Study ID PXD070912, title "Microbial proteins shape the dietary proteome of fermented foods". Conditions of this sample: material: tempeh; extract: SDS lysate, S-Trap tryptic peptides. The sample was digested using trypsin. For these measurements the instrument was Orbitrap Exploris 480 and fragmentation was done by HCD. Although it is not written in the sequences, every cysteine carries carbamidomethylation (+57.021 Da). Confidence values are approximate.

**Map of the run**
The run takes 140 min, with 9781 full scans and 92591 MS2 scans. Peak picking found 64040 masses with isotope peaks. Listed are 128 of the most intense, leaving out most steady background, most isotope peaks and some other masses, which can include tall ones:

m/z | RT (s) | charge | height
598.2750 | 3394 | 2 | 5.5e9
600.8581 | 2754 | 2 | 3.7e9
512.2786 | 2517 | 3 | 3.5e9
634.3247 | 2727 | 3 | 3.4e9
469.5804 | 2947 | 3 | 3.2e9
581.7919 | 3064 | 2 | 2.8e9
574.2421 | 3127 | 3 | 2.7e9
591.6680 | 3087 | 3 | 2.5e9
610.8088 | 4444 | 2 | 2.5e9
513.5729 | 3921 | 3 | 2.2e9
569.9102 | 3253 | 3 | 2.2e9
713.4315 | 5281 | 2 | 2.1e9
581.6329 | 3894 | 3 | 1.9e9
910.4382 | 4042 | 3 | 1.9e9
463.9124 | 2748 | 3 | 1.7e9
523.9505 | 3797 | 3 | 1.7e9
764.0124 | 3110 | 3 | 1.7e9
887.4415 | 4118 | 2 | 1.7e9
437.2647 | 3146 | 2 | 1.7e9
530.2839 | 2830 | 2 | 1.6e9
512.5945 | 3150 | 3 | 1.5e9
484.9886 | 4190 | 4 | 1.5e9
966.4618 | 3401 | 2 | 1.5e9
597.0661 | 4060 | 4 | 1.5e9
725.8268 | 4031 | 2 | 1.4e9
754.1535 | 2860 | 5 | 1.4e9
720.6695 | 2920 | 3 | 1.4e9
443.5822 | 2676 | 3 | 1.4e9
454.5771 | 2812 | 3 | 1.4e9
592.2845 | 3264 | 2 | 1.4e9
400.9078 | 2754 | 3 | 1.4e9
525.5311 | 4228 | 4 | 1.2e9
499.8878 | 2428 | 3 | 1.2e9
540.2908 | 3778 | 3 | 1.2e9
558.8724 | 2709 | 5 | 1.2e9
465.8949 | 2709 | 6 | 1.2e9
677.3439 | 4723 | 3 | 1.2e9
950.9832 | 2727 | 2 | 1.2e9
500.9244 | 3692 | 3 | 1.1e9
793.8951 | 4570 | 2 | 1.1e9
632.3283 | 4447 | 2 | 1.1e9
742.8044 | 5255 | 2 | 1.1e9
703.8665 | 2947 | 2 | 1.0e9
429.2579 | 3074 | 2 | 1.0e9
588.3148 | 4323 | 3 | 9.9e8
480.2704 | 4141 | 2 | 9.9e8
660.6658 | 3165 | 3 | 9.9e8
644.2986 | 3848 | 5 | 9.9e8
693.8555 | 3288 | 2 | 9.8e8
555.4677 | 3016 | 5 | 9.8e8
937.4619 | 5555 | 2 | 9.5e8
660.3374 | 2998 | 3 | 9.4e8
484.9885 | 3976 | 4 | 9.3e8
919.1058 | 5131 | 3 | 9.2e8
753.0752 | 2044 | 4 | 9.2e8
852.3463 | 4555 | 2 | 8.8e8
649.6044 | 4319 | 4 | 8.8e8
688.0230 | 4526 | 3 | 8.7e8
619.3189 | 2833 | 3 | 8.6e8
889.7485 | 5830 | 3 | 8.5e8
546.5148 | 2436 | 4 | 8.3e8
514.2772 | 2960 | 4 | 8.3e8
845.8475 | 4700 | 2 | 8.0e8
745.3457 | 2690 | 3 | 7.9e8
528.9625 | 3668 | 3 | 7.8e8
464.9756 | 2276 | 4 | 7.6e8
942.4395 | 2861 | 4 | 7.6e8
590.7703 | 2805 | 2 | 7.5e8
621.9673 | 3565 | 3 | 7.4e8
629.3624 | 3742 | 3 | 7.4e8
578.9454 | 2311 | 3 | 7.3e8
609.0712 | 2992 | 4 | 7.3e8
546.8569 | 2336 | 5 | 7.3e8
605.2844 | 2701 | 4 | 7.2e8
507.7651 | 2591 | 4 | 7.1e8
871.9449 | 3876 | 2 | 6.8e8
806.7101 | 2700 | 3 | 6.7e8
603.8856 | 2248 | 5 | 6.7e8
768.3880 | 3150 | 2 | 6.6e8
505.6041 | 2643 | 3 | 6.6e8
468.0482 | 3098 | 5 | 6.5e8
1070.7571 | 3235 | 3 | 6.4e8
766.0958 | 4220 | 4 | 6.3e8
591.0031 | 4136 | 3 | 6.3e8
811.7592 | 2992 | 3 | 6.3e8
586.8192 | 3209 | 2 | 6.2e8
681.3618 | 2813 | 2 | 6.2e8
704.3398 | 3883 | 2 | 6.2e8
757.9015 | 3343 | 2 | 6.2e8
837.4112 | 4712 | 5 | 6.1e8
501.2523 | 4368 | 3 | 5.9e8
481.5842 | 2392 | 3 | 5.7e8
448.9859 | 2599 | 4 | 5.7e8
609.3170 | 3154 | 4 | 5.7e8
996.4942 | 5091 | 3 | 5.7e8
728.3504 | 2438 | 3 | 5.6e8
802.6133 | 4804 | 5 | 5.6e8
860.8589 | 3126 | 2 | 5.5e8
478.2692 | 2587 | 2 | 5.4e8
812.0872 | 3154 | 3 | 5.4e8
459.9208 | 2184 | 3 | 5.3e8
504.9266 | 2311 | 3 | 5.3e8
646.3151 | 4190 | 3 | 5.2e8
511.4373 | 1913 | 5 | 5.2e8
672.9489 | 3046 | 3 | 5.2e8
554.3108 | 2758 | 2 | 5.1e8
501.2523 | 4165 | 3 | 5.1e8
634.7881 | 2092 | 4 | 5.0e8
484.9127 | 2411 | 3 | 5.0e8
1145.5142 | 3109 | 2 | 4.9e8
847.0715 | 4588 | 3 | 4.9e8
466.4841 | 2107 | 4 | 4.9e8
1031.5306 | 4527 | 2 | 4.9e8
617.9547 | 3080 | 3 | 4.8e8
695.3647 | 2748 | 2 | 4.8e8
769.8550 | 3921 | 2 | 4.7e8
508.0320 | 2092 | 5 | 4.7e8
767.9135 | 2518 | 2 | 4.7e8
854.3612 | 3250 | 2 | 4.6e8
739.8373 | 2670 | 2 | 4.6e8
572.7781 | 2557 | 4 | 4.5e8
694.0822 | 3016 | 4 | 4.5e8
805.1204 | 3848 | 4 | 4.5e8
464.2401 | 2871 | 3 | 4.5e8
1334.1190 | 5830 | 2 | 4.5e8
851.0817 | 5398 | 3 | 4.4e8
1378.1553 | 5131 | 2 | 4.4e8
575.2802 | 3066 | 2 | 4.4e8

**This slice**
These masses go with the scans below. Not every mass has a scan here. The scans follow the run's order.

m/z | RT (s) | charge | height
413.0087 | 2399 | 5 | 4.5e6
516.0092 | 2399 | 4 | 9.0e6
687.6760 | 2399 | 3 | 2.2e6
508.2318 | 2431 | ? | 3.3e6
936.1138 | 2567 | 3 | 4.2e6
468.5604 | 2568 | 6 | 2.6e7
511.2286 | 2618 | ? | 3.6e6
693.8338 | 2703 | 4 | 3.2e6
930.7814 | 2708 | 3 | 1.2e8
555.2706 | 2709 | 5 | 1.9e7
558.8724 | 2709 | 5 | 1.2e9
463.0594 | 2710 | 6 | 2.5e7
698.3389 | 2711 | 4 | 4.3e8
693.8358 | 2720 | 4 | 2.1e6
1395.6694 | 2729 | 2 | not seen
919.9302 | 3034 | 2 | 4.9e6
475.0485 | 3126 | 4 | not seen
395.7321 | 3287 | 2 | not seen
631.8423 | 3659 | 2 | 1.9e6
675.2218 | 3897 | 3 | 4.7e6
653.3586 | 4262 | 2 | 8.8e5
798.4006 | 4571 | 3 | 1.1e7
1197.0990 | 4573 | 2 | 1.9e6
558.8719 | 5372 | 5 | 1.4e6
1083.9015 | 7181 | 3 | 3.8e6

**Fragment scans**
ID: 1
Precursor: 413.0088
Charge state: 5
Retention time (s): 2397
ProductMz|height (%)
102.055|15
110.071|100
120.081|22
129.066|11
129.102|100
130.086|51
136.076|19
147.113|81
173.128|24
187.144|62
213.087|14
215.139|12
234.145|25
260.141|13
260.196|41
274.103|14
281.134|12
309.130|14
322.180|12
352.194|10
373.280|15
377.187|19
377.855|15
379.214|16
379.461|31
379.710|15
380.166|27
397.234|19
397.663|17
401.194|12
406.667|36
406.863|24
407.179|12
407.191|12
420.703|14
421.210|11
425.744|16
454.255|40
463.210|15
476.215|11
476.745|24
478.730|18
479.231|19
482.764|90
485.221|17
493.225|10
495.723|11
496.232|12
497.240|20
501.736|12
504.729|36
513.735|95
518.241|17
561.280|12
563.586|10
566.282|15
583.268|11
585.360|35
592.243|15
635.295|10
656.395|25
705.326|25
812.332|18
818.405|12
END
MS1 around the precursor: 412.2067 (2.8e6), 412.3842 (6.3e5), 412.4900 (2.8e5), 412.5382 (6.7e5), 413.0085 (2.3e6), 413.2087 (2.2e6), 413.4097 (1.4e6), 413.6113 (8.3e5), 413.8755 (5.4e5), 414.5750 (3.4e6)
Marked peaks: y1-H2O (129.102), imm H (110.071), b9 2+ (513.735), y10 2+ (482.764), y1 (147.113), y3 2+ (187.144), y1-NH3 (130.086), y2 (260.196), y9 2+ (454.255), b9-H2O 2+ (504.729), y5 (585.360), y6 (656.395), b6 2+ (377.187), imm Y (136.076), y7 2+ (397.234), b8 2+ (485.221), y8 2+ (425.744), y3 (373.280), imm E (102.055), b7 2+ (420.703), internal GGGH (309.130), internal PD (213.087), internal SEG (274.103), y10 3+ (322.180), b2 (215.139), b8-H2O 2+ (476.215), internal GA (129.066), b17 3+ (563.586), b3 (352.194)
Candidate: TIHTYHSEGAGGGHAPDIIK
Match probability: 99%

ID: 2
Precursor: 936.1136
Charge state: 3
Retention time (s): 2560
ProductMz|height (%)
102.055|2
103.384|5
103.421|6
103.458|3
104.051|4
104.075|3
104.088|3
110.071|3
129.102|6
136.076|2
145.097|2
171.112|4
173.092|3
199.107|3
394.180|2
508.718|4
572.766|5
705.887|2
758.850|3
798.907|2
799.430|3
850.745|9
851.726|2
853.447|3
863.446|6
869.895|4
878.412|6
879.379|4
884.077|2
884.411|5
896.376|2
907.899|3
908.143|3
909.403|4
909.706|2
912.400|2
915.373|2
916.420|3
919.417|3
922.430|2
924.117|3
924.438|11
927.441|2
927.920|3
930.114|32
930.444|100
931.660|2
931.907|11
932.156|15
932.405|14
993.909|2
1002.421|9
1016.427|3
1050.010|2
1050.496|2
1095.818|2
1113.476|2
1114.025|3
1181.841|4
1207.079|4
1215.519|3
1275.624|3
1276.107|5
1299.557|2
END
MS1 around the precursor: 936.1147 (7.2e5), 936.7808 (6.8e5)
Marked peaks: p-NH3 3+ (930.444), p-H2O 3+ (930.114), y21 3+ (850.745), y14 2+ (863.446), y20 2+ (1207.079), imm H (110.071), y21 2+ (1275.624), y11 2+ (705.887), b3 (394.180), imm E (102.055), y17 2+ (1050.010)
Candidate: QQHGEKEEDEGEQPRPFP(ox)FPRPR
Match probability: 5%
Other possibilities: QQHGEKEEDEGEQPRPFPFP(ox)RPR, probability 5%; QQHGEKEEDEGEQPRPFPFPRP(ox)R, probability 5%; QQHGEKEEDEGEQP(ox)RPFPFPRPR, probability 5%

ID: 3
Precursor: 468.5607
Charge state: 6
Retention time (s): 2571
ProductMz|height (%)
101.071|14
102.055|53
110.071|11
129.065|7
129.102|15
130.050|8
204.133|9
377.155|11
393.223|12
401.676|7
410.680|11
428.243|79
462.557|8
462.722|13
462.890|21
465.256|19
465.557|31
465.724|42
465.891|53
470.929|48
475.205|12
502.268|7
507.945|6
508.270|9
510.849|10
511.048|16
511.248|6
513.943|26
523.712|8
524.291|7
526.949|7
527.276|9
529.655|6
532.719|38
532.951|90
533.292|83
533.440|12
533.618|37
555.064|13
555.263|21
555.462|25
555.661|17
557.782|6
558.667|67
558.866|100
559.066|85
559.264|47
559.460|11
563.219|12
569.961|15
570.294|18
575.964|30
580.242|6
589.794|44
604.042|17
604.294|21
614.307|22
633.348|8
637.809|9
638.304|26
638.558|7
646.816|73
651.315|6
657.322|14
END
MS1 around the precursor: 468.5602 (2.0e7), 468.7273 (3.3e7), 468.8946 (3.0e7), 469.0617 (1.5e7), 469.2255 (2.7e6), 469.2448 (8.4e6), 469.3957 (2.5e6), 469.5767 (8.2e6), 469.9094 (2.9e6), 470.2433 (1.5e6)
Marked peaks: y13 3+ (532.951), y10 3+ (428.243), imm E (102.055), p-NH3 6+ 13C (465.891), y11 3+ (470.929), p-NH3 6+ (465.724), b9-NH3 2+ (532.719), p-H2O 6+ (465.557), y14 3+ (575.964), y12 3+ (513.943), y15 3+ (614.307), a1 (101.071), y16 3+ (657.322), y6 2+ (393.223), b8-NH3 2+ (475.205), b5-NH3 (563.219), imm H (110.071), b3-NH3 (377.155), b7-NH3 2+ (410.680), y10-NH3 2+ (633.348), y4-NH3 (524.291), b5 (580.242)
Candidate: QQHGEKEEDEGEQPRPFPFP(ox)RPR
Match probability: 15%
Other possibilities: QQHGEKEEDEGEQPRPFPFPRP(ox)R, probability 15%; QQHGEKEEDEGEQPRPFP(ox)FPRPR, probability 10%

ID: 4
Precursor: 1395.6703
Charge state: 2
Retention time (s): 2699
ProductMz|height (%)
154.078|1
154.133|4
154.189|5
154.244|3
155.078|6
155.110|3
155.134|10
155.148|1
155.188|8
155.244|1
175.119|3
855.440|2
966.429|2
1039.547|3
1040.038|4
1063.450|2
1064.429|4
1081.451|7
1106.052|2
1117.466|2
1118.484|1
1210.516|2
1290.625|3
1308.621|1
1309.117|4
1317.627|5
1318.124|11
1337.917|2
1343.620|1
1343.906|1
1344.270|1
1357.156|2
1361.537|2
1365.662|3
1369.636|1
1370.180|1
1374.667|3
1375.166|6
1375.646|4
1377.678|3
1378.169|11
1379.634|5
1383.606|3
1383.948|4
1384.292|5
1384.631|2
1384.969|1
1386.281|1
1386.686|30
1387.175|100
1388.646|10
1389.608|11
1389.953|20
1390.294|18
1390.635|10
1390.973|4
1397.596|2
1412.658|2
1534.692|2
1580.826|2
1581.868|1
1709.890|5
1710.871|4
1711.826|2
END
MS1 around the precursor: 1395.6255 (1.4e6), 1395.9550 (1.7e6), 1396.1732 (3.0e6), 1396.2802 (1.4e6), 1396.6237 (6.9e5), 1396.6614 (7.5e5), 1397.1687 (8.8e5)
Marked peaks: p-NH3 2+ (1387.175), p-H2O 2+ (1386.686), b9 (1081.451), y14 (1709.890), b22 2+ 13C (1309.117), b9-NH3 (1064.429), y1 (175.119), b8 (966.429), y18 2+ (1106.052), y14 2+ (855.440), y13 (1580.826), b9-H2O (1063.450), b10 (1210.516), b22 2+ (1308.621)
Candidate: QQHGEKEEDEGEQPRPFPFPRPR
Match probability: 60%

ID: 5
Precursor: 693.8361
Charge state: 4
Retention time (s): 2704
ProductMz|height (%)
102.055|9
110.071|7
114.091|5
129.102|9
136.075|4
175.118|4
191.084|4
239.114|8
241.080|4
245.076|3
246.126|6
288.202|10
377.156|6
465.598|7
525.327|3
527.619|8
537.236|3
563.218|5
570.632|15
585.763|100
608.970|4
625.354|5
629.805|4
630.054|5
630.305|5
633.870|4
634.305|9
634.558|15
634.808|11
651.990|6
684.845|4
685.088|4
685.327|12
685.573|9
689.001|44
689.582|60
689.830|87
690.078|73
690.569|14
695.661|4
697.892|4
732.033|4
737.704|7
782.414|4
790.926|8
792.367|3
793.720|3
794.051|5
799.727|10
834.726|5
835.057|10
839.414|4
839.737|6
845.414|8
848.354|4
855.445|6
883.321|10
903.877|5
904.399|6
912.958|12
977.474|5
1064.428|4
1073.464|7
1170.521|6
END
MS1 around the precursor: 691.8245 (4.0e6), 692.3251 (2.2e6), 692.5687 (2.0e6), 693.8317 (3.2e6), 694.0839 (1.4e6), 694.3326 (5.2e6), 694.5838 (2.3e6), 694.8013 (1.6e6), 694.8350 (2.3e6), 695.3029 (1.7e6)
Marked peaks: p-NH3 4+ 13C (689.830), p-NH3 4+ 13C2 (690.078), p-NH3 4+ (689.582), y17 3+ (689.001), y14 3+ (570.632), y15 2+ (912.958), imm E (102.055), y13 3+ (527.619), y13 2+ (790.926), b2-H2O (239.114), y11 3+ (465.598), imm H (110.071), y14 2+ (855.445), b3-NH3 (377.156), y16 3+ (651.990), y20 3+ 13C (794.051), y21 4+ 13C (630.054), y10-NH3 2+ (625.354), y21 4+ 13C2 (630.305), b5-NH3 (563.218), y16 2+ (977.474), y10 2+ (633.870), y15 3+ (608.970), y21 4+ (629.805), y1 (175.118), y13-NH3 2+ (782.414), y11 2+ (697.892), y21 3+ (839.414), y4 (525.327), y20 3+ (793.720)
Candidate: QQHGEKE(-h2o)EDEGEQPRPFPFPRPR
Match probability: 65%
Other possibilities: QQHGEKEE(-h2o)DEGEQPRPFPFPRPR, probability 10%; QQHGE(-h2o)KEEDEGEQPRPFPFPRPR, probability 10%

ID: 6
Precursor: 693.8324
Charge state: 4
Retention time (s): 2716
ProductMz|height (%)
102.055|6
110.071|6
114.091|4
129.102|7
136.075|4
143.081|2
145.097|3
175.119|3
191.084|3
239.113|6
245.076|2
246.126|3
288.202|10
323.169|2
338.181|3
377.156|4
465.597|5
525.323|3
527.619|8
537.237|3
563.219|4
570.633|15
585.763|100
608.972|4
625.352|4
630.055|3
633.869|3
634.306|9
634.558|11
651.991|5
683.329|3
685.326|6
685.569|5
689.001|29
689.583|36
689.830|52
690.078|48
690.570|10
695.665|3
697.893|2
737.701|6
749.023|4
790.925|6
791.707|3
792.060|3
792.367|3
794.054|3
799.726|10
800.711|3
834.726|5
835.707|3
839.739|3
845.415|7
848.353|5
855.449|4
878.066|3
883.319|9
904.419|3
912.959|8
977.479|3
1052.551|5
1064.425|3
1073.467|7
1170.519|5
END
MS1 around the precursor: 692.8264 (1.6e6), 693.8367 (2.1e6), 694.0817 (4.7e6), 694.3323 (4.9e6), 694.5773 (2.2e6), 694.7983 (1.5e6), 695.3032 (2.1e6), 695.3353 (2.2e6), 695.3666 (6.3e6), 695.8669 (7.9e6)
Marked peaks: none
Candidate: no confident match

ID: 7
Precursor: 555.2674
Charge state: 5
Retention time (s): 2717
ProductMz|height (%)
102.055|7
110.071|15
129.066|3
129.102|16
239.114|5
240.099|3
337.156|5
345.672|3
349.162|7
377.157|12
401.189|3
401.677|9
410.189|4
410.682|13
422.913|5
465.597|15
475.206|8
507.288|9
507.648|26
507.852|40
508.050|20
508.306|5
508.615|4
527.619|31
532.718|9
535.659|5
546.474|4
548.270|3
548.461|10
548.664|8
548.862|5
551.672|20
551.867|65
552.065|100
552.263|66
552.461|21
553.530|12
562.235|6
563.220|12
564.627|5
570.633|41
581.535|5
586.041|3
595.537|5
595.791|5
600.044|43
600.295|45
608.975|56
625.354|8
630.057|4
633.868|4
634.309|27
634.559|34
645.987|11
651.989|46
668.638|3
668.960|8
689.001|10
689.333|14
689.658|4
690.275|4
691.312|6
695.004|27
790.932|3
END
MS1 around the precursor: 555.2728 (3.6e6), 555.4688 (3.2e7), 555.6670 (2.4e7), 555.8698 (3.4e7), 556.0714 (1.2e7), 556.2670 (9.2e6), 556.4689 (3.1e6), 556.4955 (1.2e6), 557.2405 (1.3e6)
Marked peaks: p-NH3 5+ 13C (552.065), p-NH3 5+ 13C2 (552.263), p-NH3 5+ (551.867), y15 3+ (608.975), y16 3+ (651.989), y14 3+ (570.633), y13 3+ (527.619), p-NH3 5+ 13C3 (552.461), p-H2O 5+ (551.672), imm H (110.071), y11 3+ (465.597), y17 3+ 13C (689.333), b3-NH3 (377.157), b5-NH3 (563.220), y17 3+ (689.001), y8 2+ (507.288), b7-NH3 2+ (401.677), y10-NH3 2+ (625.354), imm E (102.055), b6-NH3 (691.312), b5-H2O (562.235), b2-H2O (239.114), y4-NH3 (508.306), y10 3+ (422.913), b7 2+ (410.189), y10 2+ (633.868), y12 3+ (508.615), y13 2+ (790.932), b2-NH3 (240.099), b7-H2O 2+ (401.189), b6-H2O 2+ (345.672), b17 3+ (668.638)
Candidate: QQHGEKE(-h2o)EDEGEQPRPFPFPRPR
Match probability: 40%
Other possibilities: QQHGEKEE(-h2o)DEGEQPRPFPFPRPR, probability 15%; QQHGEKEEDE(-h2o)GEQPRPFPFPRPR, probability 15%; QQHGEKEED(-h2o)EGEQPRPFPFPRPR, probability 10%

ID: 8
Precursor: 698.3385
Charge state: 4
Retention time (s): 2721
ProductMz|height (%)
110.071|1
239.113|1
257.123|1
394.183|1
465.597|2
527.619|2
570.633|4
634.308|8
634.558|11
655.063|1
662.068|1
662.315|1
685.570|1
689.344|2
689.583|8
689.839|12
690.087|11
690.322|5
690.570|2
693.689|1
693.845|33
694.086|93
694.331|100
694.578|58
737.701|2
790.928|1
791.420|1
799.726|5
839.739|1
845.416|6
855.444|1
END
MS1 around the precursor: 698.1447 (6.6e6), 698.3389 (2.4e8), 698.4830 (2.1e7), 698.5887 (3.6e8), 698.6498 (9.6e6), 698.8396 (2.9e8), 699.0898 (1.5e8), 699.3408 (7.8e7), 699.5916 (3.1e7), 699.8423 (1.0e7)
Marked peaks: p-NH3 4+ 13C (694.331), p-NH3 4+ (694.086), p-NH3 4+ 13C2 (694.578), p-H2O 4+ (693.845), y21 4+ 13C (634.558), y21 4+ (634.308), y21 3+ (845.416), y20 3+ (799.726), b6-H2O (690.322), y14 3+ (570.633), y18 3+ (737.701), y13 3+ (527.619), y11 3+ (465.597), imm H (110.071), b2-H2O (239.113), b2 (257.123), b3 (394.183), y14 2+ (855.444), y13 2+ (790.928)
Candidate: QQHGEKEEDEGEQPRPFPFPRPR
Match probability: 90%

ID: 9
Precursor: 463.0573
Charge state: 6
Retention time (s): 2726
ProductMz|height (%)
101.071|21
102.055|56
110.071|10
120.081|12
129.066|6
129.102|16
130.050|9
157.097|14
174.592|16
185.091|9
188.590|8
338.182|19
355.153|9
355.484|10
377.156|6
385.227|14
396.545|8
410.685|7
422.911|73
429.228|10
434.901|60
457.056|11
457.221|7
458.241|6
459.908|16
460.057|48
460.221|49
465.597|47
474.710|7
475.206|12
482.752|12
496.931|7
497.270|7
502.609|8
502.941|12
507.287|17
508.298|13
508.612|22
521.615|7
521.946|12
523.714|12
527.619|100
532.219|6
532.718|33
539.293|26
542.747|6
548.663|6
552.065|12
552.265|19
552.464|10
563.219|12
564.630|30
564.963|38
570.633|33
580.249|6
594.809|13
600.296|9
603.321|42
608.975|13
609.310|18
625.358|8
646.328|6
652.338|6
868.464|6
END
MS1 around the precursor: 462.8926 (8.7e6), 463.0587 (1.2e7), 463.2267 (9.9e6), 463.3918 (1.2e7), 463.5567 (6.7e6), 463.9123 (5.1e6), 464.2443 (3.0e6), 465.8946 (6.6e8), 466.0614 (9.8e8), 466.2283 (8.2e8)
Compared with scan 8, this peptide measures about 17.02 Da lighter. The peaks in common include scan 8's y11 3+, y13 3+ and y14 3+. Shifted by that mass: that scan's b3 to 377.156.
Marked peaks: y13 3+ (527.619), y10 3+ (422.911), imm E (102.055), p-NH3 6+ (460.221), p-H2O 6+ (460.057), y11 3+ (465.597), b9 2+ (532.718), y14 3+ (570.633), y12 3+ (508.612), imm Q (101.071), y15 3+ 13C (609.310), y8 2+ (507.287), y6 2+ (385.227), y15 3+ (608.975), y4-NH3 (508.298), imm F (120.081), b9-H2O 2+ (523.714), b5 (563.219), b8 2+ (475.206), imm H (110.071), b9 3+ (355.484), b7 2+ (410.685), b3 (377.156)
Candidate: (pyro)-QQHGEKEEDEGEQPRPFPFPRPR
Match probability: 99%

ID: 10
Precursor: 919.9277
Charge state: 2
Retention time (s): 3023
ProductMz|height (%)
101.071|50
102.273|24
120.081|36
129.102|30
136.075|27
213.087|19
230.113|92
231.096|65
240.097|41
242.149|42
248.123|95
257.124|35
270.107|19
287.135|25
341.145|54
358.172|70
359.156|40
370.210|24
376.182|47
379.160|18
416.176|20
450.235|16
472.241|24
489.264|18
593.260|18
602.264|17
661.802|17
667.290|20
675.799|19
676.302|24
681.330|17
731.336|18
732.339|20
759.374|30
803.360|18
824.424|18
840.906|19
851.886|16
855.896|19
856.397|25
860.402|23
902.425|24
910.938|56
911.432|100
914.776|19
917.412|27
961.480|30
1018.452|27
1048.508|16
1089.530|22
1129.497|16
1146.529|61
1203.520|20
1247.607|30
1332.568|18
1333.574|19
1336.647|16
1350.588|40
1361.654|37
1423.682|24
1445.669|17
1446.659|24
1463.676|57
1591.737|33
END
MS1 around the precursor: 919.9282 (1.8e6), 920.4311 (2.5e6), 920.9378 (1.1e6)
Marked peaks: y2 (248.123), y2-H2O (230.113), y3-H2O (358.172), y2-NH3 (231.096), b14 (1463.676), imm Q (101.071), y3 (376.182), internal LQ (242.149), b13 (1350.588), y3-NH3 (359.156), imm F (120.081), internal QQ (257.124), b15 (1591.737), b10 (1018.452), internal SAQ (287.135), internal LQQ (370.210), b14-NH3 (1446.659), y13 (1423.682), b13 2+ 13C (676.302), y4-NH3 (472.241), b16 2+ (860.402), b4 (416.176), b13-NH3 2+ (667.290), b12 (1203.520), b14 2+ (732.339), b13-NH3 (1333.574), b3-H2O (270.107), b13 2+ (675.799), b12-H2O 2+ (593.260), b8 (803.360), b13-H2O (1332.568), y4 (489.264), b14-H2O (1445.669), b12 2+ (602.264), y12 (1336.647), b16-NH3 2+ (851.886)
Candidate: ESAQSGKDNTQGFLQQT
Match probability: 99%

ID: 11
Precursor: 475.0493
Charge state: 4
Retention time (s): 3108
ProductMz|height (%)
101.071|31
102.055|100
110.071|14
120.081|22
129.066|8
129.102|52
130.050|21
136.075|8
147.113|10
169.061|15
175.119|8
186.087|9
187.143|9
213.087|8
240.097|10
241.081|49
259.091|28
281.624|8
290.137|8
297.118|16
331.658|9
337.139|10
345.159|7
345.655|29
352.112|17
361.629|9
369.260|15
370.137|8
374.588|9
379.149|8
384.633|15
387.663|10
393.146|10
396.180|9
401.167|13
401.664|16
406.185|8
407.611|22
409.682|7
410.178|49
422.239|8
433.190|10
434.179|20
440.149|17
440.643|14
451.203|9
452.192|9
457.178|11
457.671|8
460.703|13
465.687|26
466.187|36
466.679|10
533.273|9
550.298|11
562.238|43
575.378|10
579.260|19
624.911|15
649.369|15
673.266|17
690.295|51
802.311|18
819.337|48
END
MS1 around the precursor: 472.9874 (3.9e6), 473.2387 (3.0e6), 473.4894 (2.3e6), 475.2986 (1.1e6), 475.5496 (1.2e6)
Marked peaks: y1-H2O (129.102), imm Q (101.071), imm F (120.081), y5 (649.369), b11 2+ (624.911), b3 (369.260), y4 (550.298), y1 (147.113), b10 2+ (575.378), y4-NH3 (533.273), y3 (422.239)
Candidate: RLVLSKNKPLVVQFQK
Match probability: 85%

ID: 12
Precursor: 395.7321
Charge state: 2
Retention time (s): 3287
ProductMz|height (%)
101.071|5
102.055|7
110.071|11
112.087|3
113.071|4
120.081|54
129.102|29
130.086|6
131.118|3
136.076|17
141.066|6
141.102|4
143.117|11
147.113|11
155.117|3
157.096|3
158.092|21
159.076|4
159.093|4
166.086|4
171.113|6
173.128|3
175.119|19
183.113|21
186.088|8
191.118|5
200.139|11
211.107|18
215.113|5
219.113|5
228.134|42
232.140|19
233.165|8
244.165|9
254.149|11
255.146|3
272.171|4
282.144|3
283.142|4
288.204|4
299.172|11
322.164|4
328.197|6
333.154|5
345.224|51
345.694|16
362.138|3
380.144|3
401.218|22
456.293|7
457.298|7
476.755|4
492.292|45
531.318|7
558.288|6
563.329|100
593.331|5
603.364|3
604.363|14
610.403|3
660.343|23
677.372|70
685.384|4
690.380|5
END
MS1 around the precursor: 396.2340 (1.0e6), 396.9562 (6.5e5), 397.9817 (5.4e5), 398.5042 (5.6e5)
Marked peaks: y5 (563.329), y6 (677.372), imm F (120.081), y3 (345.224), y4 (492.292), b2 (228.134), y6-NH3 (660.343), y1-NH3 (158.092), y2 (232.140), y1 (175.119), b2-NH3 (211.107), internal LG-CO (143.117), a2 (200.139), b3 (299.172), internal NA (186.088), y3-NH3 (328.197), internal LG (171.113), y2-NH3 (215.113), internal AF (219.113), internal AF-CO (191.118), internal NAF (333.154), b3-NH3 (282.144), imm R-NH3 (112.087)
Candidate: LNAFLGR
Match probability: 99%

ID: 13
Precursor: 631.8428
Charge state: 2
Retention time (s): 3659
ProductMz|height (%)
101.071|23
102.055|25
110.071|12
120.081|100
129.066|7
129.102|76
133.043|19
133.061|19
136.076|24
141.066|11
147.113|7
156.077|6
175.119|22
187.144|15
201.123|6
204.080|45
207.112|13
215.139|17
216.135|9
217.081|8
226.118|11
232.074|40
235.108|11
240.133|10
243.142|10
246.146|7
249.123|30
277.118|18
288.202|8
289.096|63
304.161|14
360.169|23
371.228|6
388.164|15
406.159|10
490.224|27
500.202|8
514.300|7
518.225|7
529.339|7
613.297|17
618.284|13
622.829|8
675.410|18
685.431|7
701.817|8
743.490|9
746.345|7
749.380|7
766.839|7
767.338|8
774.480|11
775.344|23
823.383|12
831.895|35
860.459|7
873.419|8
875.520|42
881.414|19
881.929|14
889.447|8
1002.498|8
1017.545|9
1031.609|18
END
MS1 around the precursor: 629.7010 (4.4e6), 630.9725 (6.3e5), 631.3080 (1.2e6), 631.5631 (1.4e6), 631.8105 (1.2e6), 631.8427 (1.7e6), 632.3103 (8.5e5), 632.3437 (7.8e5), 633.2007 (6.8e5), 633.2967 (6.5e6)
Marked peaks: b3 (289.096), a2 (204.080), y8 (875.520), b2 (232.074), a4 (360.169), y1 (133.061), a1 (133.043), y10 (1031.609), y6 (675.410), b4 (388.164), y7 (774.480), b10 (1017.545), p-H2O 2+ (622.829), y2 (246.146)
Candidate: CAGVTVSKLTLN
Match probability: 99%

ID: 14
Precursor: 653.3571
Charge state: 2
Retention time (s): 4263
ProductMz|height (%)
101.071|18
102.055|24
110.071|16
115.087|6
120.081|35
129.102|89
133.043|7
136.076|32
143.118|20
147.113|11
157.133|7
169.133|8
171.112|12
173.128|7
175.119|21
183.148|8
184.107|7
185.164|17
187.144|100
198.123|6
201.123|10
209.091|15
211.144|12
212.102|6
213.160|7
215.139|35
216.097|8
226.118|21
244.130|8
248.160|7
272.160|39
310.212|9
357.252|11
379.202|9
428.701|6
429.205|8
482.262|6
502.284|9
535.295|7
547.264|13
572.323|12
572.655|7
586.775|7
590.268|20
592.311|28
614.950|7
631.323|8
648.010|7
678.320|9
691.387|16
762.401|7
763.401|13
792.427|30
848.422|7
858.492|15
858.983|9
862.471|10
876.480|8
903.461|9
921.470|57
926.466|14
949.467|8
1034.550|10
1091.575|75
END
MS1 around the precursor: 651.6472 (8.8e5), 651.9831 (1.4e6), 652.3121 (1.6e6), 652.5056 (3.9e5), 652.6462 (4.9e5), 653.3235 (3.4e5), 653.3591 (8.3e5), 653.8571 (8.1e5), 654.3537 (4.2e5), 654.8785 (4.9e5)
Marked peaks: a2 (187.144), y1-H2O (129.102), y11 (1091.575), y9 (921.470), b3 (272.160), b2 (215.139), y8 (792.427), y6 (592.311), imm E (102.055), y7 (691.387), y1 (147.113), y10 (1034.550), y3 (379.202), y9-H2O (903.461), y5 (535.295), y2 (248.160)
Candidate: TLGIETVGGVMTK
Match probability: 99%

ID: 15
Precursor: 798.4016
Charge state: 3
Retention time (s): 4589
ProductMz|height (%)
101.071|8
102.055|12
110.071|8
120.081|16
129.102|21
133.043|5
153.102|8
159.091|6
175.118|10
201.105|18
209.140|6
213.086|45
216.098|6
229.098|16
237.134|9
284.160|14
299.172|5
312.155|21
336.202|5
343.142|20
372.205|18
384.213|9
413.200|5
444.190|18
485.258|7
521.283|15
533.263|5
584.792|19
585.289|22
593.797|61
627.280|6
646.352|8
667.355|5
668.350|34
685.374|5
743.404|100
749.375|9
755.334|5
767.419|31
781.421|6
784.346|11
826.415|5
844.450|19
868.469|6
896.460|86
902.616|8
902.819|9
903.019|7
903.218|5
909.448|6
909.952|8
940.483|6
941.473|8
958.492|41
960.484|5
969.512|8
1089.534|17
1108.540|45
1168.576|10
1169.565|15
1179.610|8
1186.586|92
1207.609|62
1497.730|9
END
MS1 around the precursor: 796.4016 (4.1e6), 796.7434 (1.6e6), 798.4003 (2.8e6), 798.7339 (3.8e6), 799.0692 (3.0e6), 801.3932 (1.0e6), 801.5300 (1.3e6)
Marked peaks: y7 (743.404), y11 (1186.586), b8 (896.460), b11 (1207.609), y11 2+ (593.797), internal PD (213.086), b10 (1108.540), y9 (958.492), b6 (668.350), b7 (767.419), y11-NH3 2+ (585.289), internal PDV (312.155), internal PMN (343.142), y8 (844.450), y11-H2O 2+ (584.792), internal PMNT (444.190), y7 2+ (372.205), internal PM-CO (201.105), y10 (1089.534), imm F (120.081), internal PM (229.098), b5 (521.283), y11-NH3 (1169.565), imm E (102.055), y11-H2O (1168.576), y1 (175.118), b2 (237.134), b7 2+ (384.213), y14 (1497.730), y14 2+ (749.375), imm H (110.071), a11 (1179.610), imm Q (101.071), y6 (646.352), y9-NH3 (941.473), internal NT (216.098), a2 (209.140), y9-H2O (940.483), a8 (868.469), b3 (336.202)
Candidate: HVVGQFVEPDVPMNTPGTALER
Match probability: 99%

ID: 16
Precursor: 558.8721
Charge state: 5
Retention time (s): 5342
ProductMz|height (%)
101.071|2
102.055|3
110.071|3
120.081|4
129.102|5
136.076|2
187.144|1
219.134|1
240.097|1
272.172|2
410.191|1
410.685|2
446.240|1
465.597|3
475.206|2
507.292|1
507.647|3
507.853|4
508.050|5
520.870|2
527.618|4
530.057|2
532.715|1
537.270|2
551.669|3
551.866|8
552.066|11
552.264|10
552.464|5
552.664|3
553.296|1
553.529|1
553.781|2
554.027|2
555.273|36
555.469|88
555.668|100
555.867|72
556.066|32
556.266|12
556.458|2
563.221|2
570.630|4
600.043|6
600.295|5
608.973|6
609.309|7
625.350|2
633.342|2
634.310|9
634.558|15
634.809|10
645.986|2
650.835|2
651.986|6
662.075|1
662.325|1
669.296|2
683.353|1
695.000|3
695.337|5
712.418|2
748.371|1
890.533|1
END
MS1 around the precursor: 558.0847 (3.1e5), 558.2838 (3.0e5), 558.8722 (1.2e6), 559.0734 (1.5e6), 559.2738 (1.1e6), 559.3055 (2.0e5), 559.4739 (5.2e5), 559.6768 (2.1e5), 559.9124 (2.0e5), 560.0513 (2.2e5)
Same neutral mass as scan 8, at another charge, but 44 min later. The peaks in common include scan 8's y11 3+, y13 3+ and y14 3+.
Marked peaks: p-NH3 5+ 13C (555.668), p-NH3 5+ (555.469), p-NH3 5+ 13C2 (555.867), p-H2O 5+ (555.273), p-NH3 5+ 13C3 (556.066), y15 3+ 13C (609.309), y16 3+ (651.986), y15 3+ (608.973), y17 3+ 13C (695.337), y14 3+ (570.630), y13 3+ (527.618), imm F (120.081), imm E (102.055), y17 3+ (695.000), imm H (110.071), y21 5+ (507.647), y11 3+ (465.597), a1 (101.071), b5-NH3 (563.221), y2 (272.172), y10-NH3 2+ (625.350), b7-NH3 2+ (410.685), b8-NH3 2+ (475.206), y8 2+ (507.292), b7-H2O 2+ (410.191), b9-NH3 2+ (532.715), b2-NH3 (240.097)
Candidate: QQHGEKEEDEGEQPRPFPFPRPR
Match probability: 90%

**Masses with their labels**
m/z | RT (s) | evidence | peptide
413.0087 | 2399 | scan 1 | TIHTYHSEGAGGGHAPDIIK
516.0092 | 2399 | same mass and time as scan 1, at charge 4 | TIHTYHSEGAGGGHAPDIIK
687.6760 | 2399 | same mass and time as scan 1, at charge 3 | TIHTYHSEGAGGGHAPDIIK
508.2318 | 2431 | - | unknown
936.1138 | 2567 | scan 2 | QQHGEKEEDEGEQPRPFP(ox)FPRPR (only a guess)
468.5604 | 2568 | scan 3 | QQHGEKEEDEGEQPRPFPFP(ox)RPR (only a guess)
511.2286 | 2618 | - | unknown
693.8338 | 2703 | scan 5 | QQHGEKE(-h2o)EDEGEQPRPFPFPRPR (site uncertain)
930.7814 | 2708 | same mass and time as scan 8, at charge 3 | QQHGEKEEDEGEQPRPFPFPRPR
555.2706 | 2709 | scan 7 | QQHGEKE(-h2o)EDEGEQPRPFPFPRPR (only a guess)
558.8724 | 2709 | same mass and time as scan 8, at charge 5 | QQHGEKEEDEGEQPRPFPFPRPR
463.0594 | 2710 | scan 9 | (pyro)-QQHGEKEEDEGEQPRPFPFPRPR
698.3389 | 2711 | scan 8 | QQHGEKEEDEGEQPRPFPFPRPR
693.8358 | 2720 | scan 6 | unknown
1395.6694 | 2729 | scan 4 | QQHGEKEEDEGEQPRPFPFPRPR (uncertain)
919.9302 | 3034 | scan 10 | ESAQSGKDNTQGFLQQT
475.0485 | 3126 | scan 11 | RLVLSKNKPLVVQFQK
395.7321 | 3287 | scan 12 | LNAFLGR
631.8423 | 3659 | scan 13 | CAGVTVSKLTLN
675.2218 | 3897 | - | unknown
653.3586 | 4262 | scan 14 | TLGIETVGGVMTK
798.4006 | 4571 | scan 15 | HVVGQFVEPDVPMNTPGTALER
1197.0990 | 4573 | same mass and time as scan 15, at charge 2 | HVVGQFVEPDVPMNTPGTALER
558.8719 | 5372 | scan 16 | QQHGEKEEDEGEQPRPFPFPRPR
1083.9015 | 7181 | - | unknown